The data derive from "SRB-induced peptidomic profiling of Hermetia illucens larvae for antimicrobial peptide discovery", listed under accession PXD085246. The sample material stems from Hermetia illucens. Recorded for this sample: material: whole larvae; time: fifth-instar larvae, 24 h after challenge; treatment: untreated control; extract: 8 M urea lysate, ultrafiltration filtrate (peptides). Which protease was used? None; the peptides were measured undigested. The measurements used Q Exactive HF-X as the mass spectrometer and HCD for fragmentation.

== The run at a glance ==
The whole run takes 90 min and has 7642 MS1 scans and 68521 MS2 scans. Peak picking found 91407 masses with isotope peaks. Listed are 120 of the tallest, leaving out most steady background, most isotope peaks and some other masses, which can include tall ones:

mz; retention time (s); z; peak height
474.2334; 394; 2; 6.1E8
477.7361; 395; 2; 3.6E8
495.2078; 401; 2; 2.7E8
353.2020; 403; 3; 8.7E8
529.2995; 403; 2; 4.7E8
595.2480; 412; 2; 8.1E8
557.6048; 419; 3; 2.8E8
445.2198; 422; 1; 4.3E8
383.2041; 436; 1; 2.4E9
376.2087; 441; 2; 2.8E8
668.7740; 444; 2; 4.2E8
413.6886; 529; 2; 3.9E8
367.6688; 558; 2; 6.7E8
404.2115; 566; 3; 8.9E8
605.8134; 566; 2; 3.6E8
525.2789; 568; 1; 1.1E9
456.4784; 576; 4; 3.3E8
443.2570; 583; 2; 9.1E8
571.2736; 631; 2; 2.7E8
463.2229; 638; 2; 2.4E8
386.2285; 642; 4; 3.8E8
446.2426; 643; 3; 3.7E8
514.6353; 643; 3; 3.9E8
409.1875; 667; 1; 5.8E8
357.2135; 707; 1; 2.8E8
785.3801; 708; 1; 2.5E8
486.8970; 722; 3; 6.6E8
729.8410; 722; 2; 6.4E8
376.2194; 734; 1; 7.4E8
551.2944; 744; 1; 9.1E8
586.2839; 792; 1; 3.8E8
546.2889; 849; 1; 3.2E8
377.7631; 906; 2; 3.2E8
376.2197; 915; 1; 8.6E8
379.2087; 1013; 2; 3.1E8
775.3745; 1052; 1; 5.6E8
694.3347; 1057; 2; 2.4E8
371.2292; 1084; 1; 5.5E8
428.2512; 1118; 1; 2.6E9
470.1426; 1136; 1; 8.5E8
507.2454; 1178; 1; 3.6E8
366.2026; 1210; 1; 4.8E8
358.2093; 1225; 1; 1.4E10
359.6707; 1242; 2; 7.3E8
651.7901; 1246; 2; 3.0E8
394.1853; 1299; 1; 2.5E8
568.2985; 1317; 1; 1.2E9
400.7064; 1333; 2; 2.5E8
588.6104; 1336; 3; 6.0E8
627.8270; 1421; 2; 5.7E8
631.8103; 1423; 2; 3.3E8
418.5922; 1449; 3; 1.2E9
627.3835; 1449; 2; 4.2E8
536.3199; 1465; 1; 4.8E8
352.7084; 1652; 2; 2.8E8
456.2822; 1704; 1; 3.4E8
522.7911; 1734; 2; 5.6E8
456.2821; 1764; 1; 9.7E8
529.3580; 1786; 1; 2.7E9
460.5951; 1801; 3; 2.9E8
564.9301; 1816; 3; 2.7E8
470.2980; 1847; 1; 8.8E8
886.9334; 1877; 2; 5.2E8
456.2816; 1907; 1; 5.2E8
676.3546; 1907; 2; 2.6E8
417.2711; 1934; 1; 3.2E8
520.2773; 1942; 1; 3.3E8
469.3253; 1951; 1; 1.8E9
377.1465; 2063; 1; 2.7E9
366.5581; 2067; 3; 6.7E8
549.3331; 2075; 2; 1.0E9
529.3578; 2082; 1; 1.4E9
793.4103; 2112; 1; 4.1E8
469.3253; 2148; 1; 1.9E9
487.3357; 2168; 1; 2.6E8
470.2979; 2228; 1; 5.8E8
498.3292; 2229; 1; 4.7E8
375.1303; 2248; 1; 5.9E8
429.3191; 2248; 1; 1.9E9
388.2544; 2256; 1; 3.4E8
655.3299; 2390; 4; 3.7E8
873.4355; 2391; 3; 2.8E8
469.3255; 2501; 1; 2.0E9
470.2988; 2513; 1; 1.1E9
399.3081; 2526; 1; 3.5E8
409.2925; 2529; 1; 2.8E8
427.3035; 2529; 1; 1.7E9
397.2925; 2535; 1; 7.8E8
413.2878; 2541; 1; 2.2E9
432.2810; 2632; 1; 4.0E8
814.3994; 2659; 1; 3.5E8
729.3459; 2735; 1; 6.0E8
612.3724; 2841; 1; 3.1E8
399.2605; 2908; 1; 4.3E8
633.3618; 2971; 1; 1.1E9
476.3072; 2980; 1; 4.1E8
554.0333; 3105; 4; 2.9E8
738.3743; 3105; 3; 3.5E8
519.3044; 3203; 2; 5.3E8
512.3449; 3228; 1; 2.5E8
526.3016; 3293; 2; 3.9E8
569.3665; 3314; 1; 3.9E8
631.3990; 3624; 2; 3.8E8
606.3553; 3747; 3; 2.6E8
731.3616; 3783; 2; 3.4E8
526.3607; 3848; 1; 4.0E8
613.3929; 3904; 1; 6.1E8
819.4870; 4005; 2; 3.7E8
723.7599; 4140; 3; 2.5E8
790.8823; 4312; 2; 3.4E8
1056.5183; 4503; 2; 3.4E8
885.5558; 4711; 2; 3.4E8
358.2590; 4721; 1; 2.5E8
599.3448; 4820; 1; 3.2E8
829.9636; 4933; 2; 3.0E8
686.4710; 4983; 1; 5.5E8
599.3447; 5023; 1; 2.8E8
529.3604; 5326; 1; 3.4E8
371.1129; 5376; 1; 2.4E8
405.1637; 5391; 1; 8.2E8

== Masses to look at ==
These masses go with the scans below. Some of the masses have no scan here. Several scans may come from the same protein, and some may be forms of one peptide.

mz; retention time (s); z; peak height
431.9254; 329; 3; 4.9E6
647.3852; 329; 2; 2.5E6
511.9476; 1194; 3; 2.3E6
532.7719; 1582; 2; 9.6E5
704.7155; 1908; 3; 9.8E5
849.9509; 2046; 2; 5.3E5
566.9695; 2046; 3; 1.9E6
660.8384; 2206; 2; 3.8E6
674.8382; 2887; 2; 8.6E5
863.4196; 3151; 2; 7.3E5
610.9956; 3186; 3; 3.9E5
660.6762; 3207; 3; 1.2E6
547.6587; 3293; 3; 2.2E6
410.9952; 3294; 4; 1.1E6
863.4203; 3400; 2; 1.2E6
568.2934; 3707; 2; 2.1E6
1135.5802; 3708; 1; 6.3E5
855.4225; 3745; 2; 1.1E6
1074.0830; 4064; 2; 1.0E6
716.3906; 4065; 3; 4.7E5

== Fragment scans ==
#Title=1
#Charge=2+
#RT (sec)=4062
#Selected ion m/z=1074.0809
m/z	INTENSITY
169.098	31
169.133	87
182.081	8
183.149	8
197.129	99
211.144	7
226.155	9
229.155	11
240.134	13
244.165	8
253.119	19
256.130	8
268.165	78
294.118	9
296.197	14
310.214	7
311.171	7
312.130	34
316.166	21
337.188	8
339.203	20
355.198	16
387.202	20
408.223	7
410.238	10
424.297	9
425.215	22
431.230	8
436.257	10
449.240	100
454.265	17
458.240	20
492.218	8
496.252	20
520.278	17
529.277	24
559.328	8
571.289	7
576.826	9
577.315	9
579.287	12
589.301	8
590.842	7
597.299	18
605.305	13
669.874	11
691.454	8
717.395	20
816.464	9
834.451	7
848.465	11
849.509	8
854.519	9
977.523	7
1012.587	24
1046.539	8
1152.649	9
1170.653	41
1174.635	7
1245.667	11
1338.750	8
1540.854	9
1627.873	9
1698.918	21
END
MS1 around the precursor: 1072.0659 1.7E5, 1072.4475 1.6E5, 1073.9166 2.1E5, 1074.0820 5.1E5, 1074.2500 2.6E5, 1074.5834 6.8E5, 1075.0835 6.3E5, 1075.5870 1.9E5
Proposed peptide: SAPVVKPVAYSAPAFAAAPVAY
Chance of being right: 0.99
Source protein: Cuticle protein 16.5 (HERILL_LOCUS4058, A0A7R8UI11)
Peak identities: 182.081 y1; 253.119 y2; 449.240 y4; 520.278 y5; 977.523 y10; 256.130 b3; 355.198 b4; 454.265 b5; 849.509 b9; 1012.587 b10; 1170.653 b12; 1338.750 b14; 669.874 b14++; 1627.873 b17; 1698.918 b18; 431.230 y4-H2O; 337.188 b4-H2O; 436.257 b5-H2O; 1152.649 b12-H2O; 576.826 b12-H2O++; 577.315 b12-NH3++; 240.134 internal APA; 268.165 internal APV; 296.197 internal PVV; 311.171 internal AAAP; 316.166 internal PAF; 339.203 internal AAPV; 387.202 internal APAF; 458.240 internal PAFAA; 529.277 internal PAFAAA; 589.301 internal PVAYSA

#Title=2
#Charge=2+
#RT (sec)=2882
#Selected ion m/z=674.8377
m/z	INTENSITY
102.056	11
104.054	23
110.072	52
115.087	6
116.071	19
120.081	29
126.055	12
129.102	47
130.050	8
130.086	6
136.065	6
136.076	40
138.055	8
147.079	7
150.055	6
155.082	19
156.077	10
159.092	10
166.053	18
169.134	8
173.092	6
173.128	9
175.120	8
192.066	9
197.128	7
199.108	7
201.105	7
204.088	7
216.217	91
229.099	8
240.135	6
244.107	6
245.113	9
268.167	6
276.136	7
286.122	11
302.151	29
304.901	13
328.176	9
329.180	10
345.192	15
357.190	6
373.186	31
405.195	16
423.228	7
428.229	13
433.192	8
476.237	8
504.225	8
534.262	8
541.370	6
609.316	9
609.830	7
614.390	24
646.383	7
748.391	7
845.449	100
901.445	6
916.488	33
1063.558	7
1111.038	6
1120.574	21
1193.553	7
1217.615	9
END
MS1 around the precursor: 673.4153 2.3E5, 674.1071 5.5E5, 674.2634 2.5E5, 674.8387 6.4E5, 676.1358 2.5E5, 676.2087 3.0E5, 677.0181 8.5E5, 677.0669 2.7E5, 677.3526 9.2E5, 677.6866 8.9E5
Proposed peptide: MPGFAPLTSRGSQ
Chance of being right: 0.99
Source protein: Tubulin beta chain (A0A411NQC2)
Peak identities: 147.079 y1; 534.262 y5; 748.391 y7; 845.449 y8; 423.228 y8++; 916.488 y9; 1063.558 y10; 1120.574 y11; 1217.615 y12; 609.316 y12++; 229.099 b2; 286.122 b3; 433.192 b4; 504.225 b5; 130.050 y1-NH3; 201.105 a2; 405.195 a4; 276.136 internal GFA; 302.151 internal PGF; 373.186 internal PGFA; 104.054 immonium M; 120.081 immonium F

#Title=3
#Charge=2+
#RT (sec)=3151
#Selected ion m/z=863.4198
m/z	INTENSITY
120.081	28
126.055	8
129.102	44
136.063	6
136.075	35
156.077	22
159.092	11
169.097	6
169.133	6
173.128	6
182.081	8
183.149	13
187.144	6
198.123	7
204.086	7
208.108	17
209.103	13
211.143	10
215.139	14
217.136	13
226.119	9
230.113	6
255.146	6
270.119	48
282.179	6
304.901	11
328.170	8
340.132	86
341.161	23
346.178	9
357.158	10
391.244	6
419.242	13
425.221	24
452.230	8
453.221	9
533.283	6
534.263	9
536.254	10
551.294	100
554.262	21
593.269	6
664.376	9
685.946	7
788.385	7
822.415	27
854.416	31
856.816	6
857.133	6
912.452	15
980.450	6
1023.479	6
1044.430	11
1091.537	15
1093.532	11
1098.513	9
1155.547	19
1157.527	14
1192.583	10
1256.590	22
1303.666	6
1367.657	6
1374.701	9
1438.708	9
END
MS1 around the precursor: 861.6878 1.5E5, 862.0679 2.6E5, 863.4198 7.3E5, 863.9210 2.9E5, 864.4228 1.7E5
Proposed peptide: QPMLTGGETM[Oxidation]IPIAHN
Chance of being right: 0.99
Source protein: SHSP domain-containing protein (HERILL_LOCUS12321, A0A7R8UZ49)
Peak identities: 270.119 y2; 341.161 y3; 551.294 y5; 664.376 y6; 912.452 y8; 1098.513 y10; 1155.547 y11; 1256.590 y12; 226.119 b2; 357.158 b3; 534.263 y5-NH3; 1023.479 y9-H2O; 208.108 b2-H2O; 340.132 b3-NH3; 452.230 b4-H2O; 453.221 b4-NH3; 554.262 b5-NH3; 1044.430 b10-H2O; 1157.527 b11-H2O; 1367.657 b13-H2O; 1438.708 b14-H2O; 788.385 b15-H2O++; 198.123 a2; 854.416 prec-H2O++; 183.149 internal IP-CO; 187.144 internal LT-CO; 209.103 internal AH; 211.143 internal IP; 215.139 internal LT; 282.179 internal PIA; 328.170 internal MLT-H2O; 346.178 internal MLT; 419.242 internal PIAH

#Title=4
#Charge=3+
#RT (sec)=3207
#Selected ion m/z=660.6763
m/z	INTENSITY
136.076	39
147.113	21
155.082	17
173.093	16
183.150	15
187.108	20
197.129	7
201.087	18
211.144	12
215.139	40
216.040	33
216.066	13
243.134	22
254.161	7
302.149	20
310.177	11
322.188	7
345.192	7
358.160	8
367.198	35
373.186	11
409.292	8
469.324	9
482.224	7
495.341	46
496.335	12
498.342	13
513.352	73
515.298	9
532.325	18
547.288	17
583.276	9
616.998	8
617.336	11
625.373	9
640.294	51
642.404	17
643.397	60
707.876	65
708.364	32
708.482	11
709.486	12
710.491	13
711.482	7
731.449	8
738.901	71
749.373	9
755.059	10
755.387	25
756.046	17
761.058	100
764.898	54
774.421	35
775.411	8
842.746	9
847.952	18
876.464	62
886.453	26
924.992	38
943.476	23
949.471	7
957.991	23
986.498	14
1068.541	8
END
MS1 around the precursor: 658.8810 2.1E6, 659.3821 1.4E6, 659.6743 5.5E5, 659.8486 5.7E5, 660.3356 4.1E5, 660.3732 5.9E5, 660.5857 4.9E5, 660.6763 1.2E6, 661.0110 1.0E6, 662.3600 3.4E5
Proposed peptide: MPGFAPLTSRGSQQYRAL
Chance of being right: 0.90
Source protein: Tubulin beta chain (A0A411NQC2)
Peak identities: 738.901 y13++; 774.421 y14++; 847.952 y15++; 876.464 y16++; 924.992 y17++; 616.998 y17+++; 583.276 b6-H2O; 136.076 immonium Y; 617.336 y17+++ M+1

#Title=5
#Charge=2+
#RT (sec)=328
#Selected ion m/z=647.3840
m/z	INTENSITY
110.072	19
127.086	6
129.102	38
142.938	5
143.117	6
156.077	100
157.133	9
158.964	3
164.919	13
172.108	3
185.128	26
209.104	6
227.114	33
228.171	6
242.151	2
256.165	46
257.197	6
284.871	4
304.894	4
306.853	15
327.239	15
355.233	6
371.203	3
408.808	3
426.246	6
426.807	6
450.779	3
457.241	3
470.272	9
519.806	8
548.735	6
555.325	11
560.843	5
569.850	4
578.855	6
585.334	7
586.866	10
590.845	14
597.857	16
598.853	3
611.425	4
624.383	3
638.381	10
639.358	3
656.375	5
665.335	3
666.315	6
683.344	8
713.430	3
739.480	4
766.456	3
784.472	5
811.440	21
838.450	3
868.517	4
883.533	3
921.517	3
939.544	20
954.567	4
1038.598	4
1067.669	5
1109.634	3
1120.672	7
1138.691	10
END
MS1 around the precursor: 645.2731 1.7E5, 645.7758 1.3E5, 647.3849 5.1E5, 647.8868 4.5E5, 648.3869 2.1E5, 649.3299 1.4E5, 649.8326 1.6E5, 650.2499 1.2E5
Proposed peptide: IAAVKKQEAKAH
Chance of being right: 0.99
Source protein: NADH-ubiquinone oxidoreductase 75 kDa subunit, mitochondrial (HERILL_LOCUS12324, A0A7R8UZA0)
Peak identities: 156.077 y1; 227.114 y2; 426.246 y4; 683.344 y6; 811.440 y7; 470.272 y8++; 1038.598 y9; 519.806 y9++; 1109.634 y10; 555.325 y10++; 590.845 y11++; 185.128 b2; 256.165 b3; 355.233 b4; 611.425 b6; 739.480 b7; 868.517 b8; 1138.691 b11; 569.850 b11++; 209.104 y2-H2O; 665.335 y6-H2O; 666.315 y6-NH3; 921.517 y8-H2O; 1120.672 b11-H2O; 560.843 b11-H2O++; 157.133 a2; 228.171 a3; 327.239 a4; 638.381 prec-H2O++; 242.151 internal AAV; 257.197 internal KK; 457.241 internal KQEA; 110.072 immonium H

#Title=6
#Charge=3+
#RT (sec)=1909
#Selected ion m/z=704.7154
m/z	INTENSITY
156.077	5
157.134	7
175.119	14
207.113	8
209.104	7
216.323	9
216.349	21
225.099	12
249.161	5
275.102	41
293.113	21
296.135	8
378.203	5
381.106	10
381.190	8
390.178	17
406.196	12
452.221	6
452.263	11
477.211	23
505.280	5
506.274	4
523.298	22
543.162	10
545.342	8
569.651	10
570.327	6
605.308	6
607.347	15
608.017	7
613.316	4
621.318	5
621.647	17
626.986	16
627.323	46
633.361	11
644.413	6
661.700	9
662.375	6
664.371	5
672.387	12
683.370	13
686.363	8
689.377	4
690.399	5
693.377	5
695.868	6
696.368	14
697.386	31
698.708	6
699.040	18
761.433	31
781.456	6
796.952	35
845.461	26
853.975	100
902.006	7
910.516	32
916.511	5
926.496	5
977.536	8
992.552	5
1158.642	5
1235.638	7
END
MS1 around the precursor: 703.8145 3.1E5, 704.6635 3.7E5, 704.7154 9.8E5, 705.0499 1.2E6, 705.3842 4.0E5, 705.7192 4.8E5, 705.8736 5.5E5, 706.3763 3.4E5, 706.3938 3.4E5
Proposed peptide: [Acetyl]-SYINAKQAQREHVLAVSR
Chance of being right: 0.99
Source protein: Vacuolar proton pump subunit B (HERILL_LOCUS7975, A0A7R8YTU0)
Peak identities: 175.119 y1; 545.342 y5; 644.413 y6; 910.516 y8; 633.361 y11++; 697.386 y12++; 761.433 y13++; 796.952 y14++; 853.975 y15++; 569.651 y15+++; 607.347 y16+++; 661.700 y17+++; 293.113 b2; 406.196 b3; 845.461 y15-NH3++; 902.006 y16-NH3++; 275.102 b2-H2O; 378.203 a3; 698.708 prec-H2O+++; 699.040 prec-NH3+++

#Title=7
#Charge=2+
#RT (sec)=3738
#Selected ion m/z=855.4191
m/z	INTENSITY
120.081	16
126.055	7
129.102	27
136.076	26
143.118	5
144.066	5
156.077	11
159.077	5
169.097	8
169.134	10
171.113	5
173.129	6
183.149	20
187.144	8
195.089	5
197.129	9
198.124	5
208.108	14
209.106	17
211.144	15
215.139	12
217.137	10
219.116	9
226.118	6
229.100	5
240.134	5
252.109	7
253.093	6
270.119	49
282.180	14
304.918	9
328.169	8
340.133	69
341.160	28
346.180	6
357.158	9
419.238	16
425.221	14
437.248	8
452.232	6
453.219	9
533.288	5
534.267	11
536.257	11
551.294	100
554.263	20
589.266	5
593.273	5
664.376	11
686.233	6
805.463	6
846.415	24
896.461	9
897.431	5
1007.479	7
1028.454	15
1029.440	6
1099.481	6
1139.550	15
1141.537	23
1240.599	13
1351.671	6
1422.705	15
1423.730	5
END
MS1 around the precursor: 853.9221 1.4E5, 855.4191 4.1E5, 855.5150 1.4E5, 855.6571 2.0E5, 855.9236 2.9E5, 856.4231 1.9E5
Relative to scan 3, the neutral mass is about 16.00 Da lighter. Recurring here: that scan's b2, b3, y2, y3, y5 and y6. Moved by the same mass: scan 3's y8 to 896.461, y11 to 1139.550, y12 to 1240.599.
Proposed peptide: QPMLTGGETMIPIAHN
Chance of being right: 0.99
Source protein: SHSP domain-containing protein (HERILL_LOCUS12321, A0A7R8UZ49)
Peak identities: 270.119 y2; 341.160 y3; 551.294 y5; 664.376 y6; 896.461 y8; 1139.550 y11; 1240.599 y12; 226.118 b2; 357.158 b3; 252.109 y2-H2O; 253.093 y2-NH3; 534.267 y5-NH3; 208.108 b2-H2O; 340.133 b3-NH3; 452.232 b4-H2O; 453.219 b4-NH3; 554.263 b5-NH3; 1028.454 b10-H2O; 1029.440 b10-NH3; 1141.537 b11-H2O; 1351.671 b13-H2O; 1422.705 b14-H2O; 198.124 a2; 846.415 prec-H2O++; 159.077 internal TG; 183.149 internal IP-CO; 187.144 internal LT-CO; 197.129 internal LT-H2O; 211.144 internal IP; 215.139 internal LT; 229.100 internal PM; 282.180 internal PIA; 328.169 internal MLT-H2O; 346.180 internal MLT; 419.238 internal PIAH

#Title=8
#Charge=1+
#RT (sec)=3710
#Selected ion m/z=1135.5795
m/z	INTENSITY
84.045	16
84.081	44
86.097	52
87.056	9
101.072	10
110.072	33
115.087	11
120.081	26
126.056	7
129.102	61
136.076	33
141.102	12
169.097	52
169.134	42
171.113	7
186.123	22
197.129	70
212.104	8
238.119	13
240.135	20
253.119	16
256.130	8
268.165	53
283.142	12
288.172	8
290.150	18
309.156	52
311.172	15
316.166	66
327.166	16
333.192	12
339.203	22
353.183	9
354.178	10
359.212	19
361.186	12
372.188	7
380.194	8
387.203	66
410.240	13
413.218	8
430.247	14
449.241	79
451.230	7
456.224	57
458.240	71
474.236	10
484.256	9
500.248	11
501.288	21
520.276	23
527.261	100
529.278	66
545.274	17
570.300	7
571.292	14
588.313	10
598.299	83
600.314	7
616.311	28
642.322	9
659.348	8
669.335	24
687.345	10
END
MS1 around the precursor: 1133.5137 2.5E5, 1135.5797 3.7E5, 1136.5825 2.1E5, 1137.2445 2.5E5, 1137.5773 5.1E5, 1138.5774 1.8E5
Relative to scan 1, this peptide measures about 1011.58 Da lighter. Recurring here: scan 1's b3, y2, y4 and y5. Moved by the same mass: scan 1's b14 to 327.166 (b4 here), b17 to 616.311 (b7 here), b18 to 687.345 (b8 here).
Proposed peptide: SAPAFAAAPVAY
Chance of being right: 0.98
Source protein: Cuticle protein 16.5 (HERILL_LOCUS4058, A0A7R8UI11)
Peak identities: 253.119 y2; 449.241 y4; 520.276 y5; 256.130 b3; 327.166 b4; 474.236 b5; 545.274 b6; 616.311 b7; 687.345 b8; 527.261 b6-H2O; 598.299 b7-H2O; 669.335 b8-H2O; 588.313 a7; 659.348 a8; 240.135 internal APA; 268.165 internal APV; 290.150 internal AFA; 311.172 internal AAAP; 316.166 internal PAF; 339.203 internal AAPV; 361.186 internal AFAA; 387.203 internal APAF; 458.240 internal PAFAA; 529.278 internal PAFAAA; 120.081 immonium F; 136.076 immonium Y

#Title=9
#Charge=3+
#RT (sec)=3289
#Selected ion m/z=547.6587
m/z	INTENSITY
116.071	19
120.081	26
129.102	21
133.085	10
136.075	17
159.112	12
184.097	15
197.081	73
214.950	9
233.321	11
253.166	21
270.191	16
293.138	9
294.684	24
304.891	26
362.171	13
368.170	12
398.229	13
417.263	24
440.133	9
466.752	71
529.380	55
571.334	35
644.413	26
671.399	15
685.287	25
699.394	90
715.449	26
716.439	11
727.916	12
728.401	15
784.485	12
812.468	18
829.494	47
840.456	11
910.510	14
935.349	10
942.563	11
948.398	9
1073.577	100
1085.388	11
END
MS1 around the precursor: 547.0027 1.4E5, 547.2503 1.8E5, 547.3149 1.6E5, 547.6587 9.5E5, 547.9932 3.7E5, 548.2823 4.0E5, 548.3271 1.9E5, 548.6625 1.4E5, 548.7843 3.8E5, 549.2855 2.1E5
Proposed peptide: LRFPGQLNADLRKL
Chance of being right: 0.99
Source protein: Tubulin beta chain (A0A411NQC2)
Peak identities: 529.380 y4; 644.413 y5; 715.449 y6; 829.494 y7; 942.563 y8; 270.191 b2; 417.263 b3; 571.334 b5; 699.394 b6; 812.468 b7; 253.166 b2-NH3; 398.229 b7-NH3++; 671.399 a6; 784.485 a7; 120.081 immonium F

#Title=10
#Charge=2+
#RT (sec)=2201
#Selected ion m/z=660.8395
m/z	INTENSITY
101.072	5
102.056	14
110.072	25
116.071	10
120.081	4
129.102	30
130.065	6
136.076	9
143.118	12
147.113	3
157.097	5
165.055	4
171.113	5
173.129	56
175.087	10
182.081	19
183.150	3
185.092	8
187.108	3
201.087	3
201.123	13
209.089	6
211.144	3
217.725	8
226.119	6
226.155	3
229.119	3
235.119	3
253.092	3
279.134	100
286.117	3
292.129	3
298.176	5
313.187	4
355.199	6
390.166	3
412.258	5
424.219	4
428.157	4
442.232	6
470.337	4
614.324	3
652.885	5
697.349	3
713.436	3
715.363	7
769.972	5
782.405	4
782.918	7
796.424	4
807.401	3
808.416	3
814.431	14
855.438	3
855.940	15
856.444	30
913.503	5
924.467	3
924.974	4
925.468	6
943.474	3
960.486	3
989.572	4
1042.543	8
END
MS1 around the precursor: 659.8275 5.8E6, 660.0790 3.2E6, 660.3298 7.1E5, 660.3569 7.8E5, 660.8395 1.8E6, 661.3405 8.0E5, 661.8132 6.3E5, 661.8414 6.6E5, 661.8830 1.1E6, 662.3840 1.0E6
Proposed peptide: SPKVSDTVVEPY
Chance of being right: 0.99
Source protein: Tubulin beta chain (A0A411NQC2)
Peak identities: 182.081 y1; 279.134 y2; 185.092 b2; 313.187 b3; 412.258 b4; 715.363 b7; 814.431 b8; 913.503 b9; 1042.543 b10; 390.166 y3-H2O; 697.349 b7-H2O; 796.424 b8-H2O; 157.097 a2; 102.056 immonium E; 136.076 immonium Y

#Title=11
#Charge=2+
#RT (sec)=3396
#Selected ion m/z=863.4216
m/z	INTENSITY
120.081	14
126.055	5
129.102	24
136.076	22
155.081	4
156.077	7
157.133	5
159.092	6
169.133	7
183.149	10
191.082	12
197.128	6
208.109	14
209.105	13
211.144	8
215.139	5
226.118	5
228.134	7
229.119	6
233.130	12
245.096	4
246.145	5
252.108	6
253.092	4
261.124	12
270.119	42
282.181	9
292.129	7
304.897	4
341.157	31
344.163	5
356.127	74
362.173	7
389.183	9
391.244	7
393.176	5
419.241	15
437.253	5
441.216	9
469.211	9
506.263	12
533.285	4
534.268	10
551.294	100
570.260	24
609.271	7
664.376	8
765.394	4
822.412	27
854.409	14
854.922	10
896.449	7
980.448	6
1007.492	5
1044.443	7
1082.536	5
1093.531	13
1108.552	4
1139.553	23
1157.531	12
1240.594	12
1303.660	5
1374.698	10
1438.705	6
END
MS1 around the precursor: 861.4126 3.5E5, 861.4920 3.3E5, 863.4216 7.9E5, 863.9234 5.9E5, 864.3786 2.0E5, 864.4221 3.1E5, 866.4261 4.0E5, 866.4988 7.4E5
Same precursor as scan 3, but 4 min later. A modification may sit on another residue here, which would move the fragments between the two sites. The peaks in common include that scan's b2, y2, y3, y5 and y6.
Proposed peptide: QPM[Oxidation]LTGGETMIPIAHN
Chance of being right: 0.99
Source protein: SHSP domain-containing protein (HERILL_LOCUS12321, A0A7R8UZ49)
Peak identities: 270.119 y2; 341.157 y3; 551.294 y5; 664.376 y6; 896.449 y8; 1082.536 y10; 1139.553 y11; 1240.594 y12; 226.118 b2; 252.108 y2-H2O; 253.092 y2-NH3; 534.268 y5-NH3; 1007.492 y9-H2O; 208.109 b2-H2O; 356.127 b3-NH3; 469.211 b4-NH3; 570.260 b5-NH3; 1044.443 b10-H2O; 1157.531 b11-H2O; 1438.705 b14-H2O; 854.409 prec-H2O++; 183.149 internal IP-CO; 197.128 internal LT-H2O; 211.144 internal IP; 215.139 internal LT; 233.130 internal M[Oxidation]L-CO; 245.096 internal PM[Oxidation]; 261.124 internal M[Oxidation]L; 282.181 internal PIA; 344.163 internal M[Oxidation]LT-H2O; 362.173 internal M[Oxidation]LT; 419.241 internal PIAH

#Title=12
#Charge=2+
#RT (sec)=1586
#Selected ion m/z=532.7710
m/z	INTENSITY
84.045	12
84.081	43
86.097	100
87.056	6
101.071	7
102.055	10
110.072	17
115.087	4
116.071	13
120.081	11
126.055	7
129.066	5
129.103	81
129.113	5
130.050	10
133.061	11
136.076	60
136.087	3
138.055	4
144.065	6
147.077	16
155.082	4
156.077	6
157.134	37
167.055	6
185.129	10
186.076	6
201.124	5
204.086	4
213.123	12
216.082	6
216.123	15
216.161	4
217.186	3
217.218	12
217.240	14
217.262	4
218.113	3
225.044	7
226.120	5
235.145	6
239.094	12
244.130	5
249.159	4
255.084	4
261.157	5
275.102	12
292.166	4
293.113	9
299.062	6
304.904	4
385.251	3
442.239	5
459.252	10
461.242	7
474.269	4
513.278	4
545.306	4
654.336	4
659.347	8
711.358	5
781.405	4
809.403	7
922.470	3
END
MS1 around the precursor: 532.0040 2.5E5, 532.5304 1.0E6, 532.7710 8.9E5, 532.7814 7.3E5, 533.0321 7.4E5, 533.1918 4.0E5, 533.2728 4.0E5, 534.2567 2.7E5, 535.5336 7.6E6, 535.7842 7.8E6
Proposed peptide: [Acetyl]-SYINAKQAQ
Chance of being right: 0.80
Source protein: Vacuolar proton pump subunit B (HERILL_LOCUS7975, A0A7R8YTU0), if the peptide is right
Peak identities: 147.077 y1; 218.113 y2; 474.269 y4; 545.306 y5; 659.347 y6; 130.050 b1; 293.113 b2; 129.066 y1-H2O; 275.102 b2-H2O; 102.055 a1; 442.239 internal NAKQ; 84.045 immonium Q-NH3; 84.081 immonium K-NH3; 86.097 immonium L/I; 87.056 immonium N; 101.071 immonium Q; 136.076 immonium Y

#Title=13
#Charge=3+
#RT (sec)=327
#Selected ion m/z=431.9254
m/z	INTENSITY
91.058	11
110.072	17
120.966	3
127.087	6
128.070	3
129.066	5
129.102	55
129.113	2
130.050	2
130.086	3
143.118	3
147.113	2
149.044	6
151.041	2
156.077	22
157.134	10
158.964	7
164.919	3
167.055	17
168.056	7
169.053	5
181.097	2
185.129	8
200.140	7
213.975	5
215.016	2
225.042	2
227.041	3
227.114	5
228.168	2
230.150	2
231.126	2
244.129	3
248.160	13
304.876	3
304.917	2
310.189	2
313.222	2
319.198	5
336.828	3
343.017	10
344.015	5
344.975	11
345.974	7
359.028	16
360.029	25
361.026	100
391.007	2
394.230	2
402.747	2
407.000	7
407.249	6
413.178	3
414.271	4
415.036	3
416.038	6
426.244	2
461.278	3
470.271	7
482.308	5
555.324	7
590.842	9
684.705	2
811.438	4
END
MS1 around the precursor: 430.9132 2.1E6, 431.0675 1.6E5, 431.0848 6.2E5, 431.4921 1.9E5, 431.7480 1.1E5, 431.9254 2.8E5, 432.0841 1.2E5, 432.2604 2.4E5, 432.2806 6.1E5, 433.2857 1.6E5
Same neutral mass as scan 5, in a different charge state and at about the same time. Recurring here: scan 5's b2, y1, y2, y4, y7, y8++, y10++ and y11++.
Proposed peptide: IAAVKKQEAKAH
Chance of being right: 0.99
Source protein: NADH-ubiquinone oxidoreductase 75 kDa subunit, mitochondrial (HERILL_LOCUS12324, A0A7R8UZA0)
Peak identities: 156.077 y1; 227.114 y2; 426.244 y4; 811.438 y7; 470.271 y8++; 555.324 y10++; 590.842 y11++; 394.230 y11+++; 185.129 b2; 461.278 b9-H2O++; 157.134 a2; 228.168 a3; 110.072 immonium H

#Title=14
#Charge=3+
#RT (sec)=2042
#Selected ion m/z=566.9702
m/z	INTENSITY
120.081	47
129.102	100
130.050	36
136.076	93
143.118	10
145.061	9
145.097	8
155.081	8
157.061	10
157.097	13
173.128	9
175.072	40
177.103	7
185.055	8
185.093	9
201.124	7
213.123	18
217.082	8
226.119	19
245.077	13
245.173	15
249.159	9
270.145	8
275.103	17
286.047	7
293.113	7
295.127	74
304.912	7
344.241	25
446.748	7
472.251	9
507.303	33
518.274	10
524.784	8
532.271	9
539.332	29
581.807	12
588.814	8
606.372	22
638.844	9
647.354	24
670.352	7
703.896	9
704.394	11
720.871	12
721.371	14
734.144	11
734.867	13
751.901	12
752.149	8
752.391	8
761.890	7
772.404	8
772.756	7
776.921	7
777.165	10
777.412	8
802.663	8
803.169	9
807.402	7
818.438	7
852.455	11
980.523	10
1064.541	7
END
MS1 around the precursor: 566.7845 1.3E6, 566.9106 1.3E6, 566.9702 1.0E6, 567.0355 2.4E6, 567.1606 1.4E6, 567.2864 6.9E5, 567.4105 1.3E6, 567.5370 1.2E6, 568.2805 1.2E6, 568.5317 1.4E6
Proposed peptide: [Acetyl]-SYINAKQAQREHVL
Chance of being right: 0.90
Source protein: Vacuolar proton pump subunit B (HERILL_LOCUS7975, A0A7R8YTU0)
Peak identities: 980.523 y8; 647.354 y11++; 703.896 y12++; 130.050 b1; 293.113 b2; 734.867 b12++; 638.844 y11-NH3++; 776.921 y13-NH3++; 275.103 b2-H2O; 136.076 immonium Y; 704.394 y12++ M+1

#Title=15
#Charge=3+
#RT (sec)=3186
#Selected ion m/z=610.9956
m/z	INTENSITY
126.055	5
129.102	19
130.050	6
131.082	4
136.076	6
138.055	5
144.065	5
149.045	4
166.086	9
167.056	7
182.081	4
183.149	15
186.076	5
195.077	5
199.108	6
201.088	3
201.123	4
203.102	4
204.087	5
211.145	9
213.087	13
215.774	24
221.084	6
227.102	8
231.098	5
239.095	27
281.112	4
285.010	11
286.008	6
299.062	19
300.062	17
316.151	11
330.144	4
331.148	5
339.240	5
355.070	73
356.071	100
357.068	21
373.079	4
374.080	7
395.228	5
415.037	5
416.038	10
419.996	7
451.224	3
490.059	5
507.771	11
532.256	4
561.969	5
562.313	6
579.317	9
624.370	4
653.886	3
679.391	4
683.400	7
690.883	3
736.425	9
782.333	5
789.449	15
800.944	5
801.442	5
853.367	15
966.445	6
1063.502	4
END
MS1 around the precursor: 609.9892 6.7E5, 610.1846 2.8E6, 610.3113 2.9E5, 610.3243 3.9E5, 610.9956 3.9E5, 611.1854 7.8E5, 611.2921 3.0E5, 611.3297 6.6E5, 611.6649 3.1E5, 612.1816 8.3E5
Proposed peptide: [Acetyl]-STEGNKRNIPIKLGDF
Chance of being right: 0.90
Source protein: SHSP domain-containing protein (HERILL_LOCUS12321, A0A7R8UZ49)
Peak identities: 166.086 y1; 281.112 y2; 451.224 y4; 579.317 y5; 789.449 y7; 395.228 y7++; 736.425 y13++; 800.944 y14++; 130.050 b1; 231.098 b2; 690.883 b12++; 213.087 b2-H2O; 203.102 a2; 801.442 y14++ M+1

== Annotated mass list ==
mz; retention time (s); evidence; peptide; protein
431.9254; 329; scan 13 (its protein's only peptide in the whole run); IAAVKKQEAKAH; NADH-ubiquinone oxidoreductase 75 kDa subunit, mitochondrial (A0A7R8UZA0) (rests on one peptide)
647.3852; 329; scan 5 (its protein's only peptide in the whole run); IAAVKKQEAKAH; NADH-ubiquinone oxidoreductase 75 kDa subunit, mitochondrial (A0A7R8UZA0) (rests on one peptide)
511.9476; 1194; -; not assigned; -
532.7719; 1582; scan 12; [Acetyl]-SYINAKQAQ (uncertain); Vacuolar proton pump subunit B (A0A7R8YTU0), if the peptide is right
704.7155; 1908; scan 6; [Acetyl]-SYINAKQAQREHVLAVSR; Vacuolar proton pump subunit B (A0A7R8YTU0)
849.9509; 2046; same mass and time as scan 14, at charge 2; [Acetyl]-SYINAKQAQREHVL; Vacuolar proton pump subunit B (A0A7R8YTU0)
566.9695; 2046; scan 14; [Acetyl]-SYINAKQAQREHVL; Vacuolar proton pump subunit B (A0A7R8YTU0)
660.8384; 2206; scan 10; SPKVSDTVVEPY; Tubulin beta chain (A0A411NQC2)
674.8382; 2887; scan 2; MPGFAPLTSRGSQ; Tubulin beta chain (A0A411NQC2)
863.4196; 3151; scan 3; QPMLTGGETM[Oxidation]IPIAHN; SHSP domain-containing protein (A0A7R8UZ49)
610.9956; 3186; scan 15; [Acetyl]-STEGNKRNIPIKLGDF; SHSP domain-containing protein (A0A7R8UZ49)
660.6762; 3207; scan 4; MPGFAPLTSRGSQQYRAL; Tubulin beta chain (A0A411NQC2)
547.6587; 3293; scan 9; LRFPGQLNADLRKL; Tubulin beta chain (A0A411NQC2)
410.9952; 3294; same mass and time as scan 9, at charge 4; LRFPGQLNADLRKL; Tubulin beta chain (A0A411NQC2)
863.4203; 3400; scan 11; QPM[Oxidation]LTGGETMIPIAHN; SHSP domain-containing protein (A0A7R8UZ49)
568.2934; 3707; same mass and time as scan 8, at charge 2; SAPAFAAAPVAY; Cuticle protein 16.5 (A0A7R8UI11)
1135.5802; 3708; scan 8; SAPAFAAAPVAY; Cuticle protein 16.5 (A0A7R8UI11)
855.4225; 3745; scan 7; QPMLTGGETMIPIAHN; SHSP domain-containing protein (A0A7R8UZ49)
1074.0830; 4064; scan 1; SAPVVKPVAYSAPAFAAAPVAY; Cuticle protein 16.5 (A0A7R8UI11)
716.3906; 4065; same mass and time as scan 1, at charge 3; SAPVVKPVAYSAPAFAAAPVAY; Cuticle protein 16.5 (A0A7R8UI11)

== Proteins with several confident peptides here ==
- Scans 1 and 8: 2 peptides of Cuticle protein 16.5 (HERILL_LOCUS4058, A0A7R8UI11). These scans cover residues 55-76 of its 134 residues.
- Scans 2, 4, 9 and 10: 4 peptides of Tubulin beta chain (A0A411NQC2). These scans cover residues 172-183, 240-253 and 267-284 of its 447 residues.
- Scans 3, 7, 11 and 15: 2 peptides of SHSP domain-containing protein (HERILL_LOCUS12321, A0A7R8UZ49). These scans cover residues 2-17 and 174-189 of its 189 residues.
- Scans 6 and 14: 2 peptides of Vacuolar proton pump subunit B (HERILL_LOCUS7975, A0A7R8YTU0). These scans cover residues 2-19 of its 493 residues. Scan 12 may belong here too.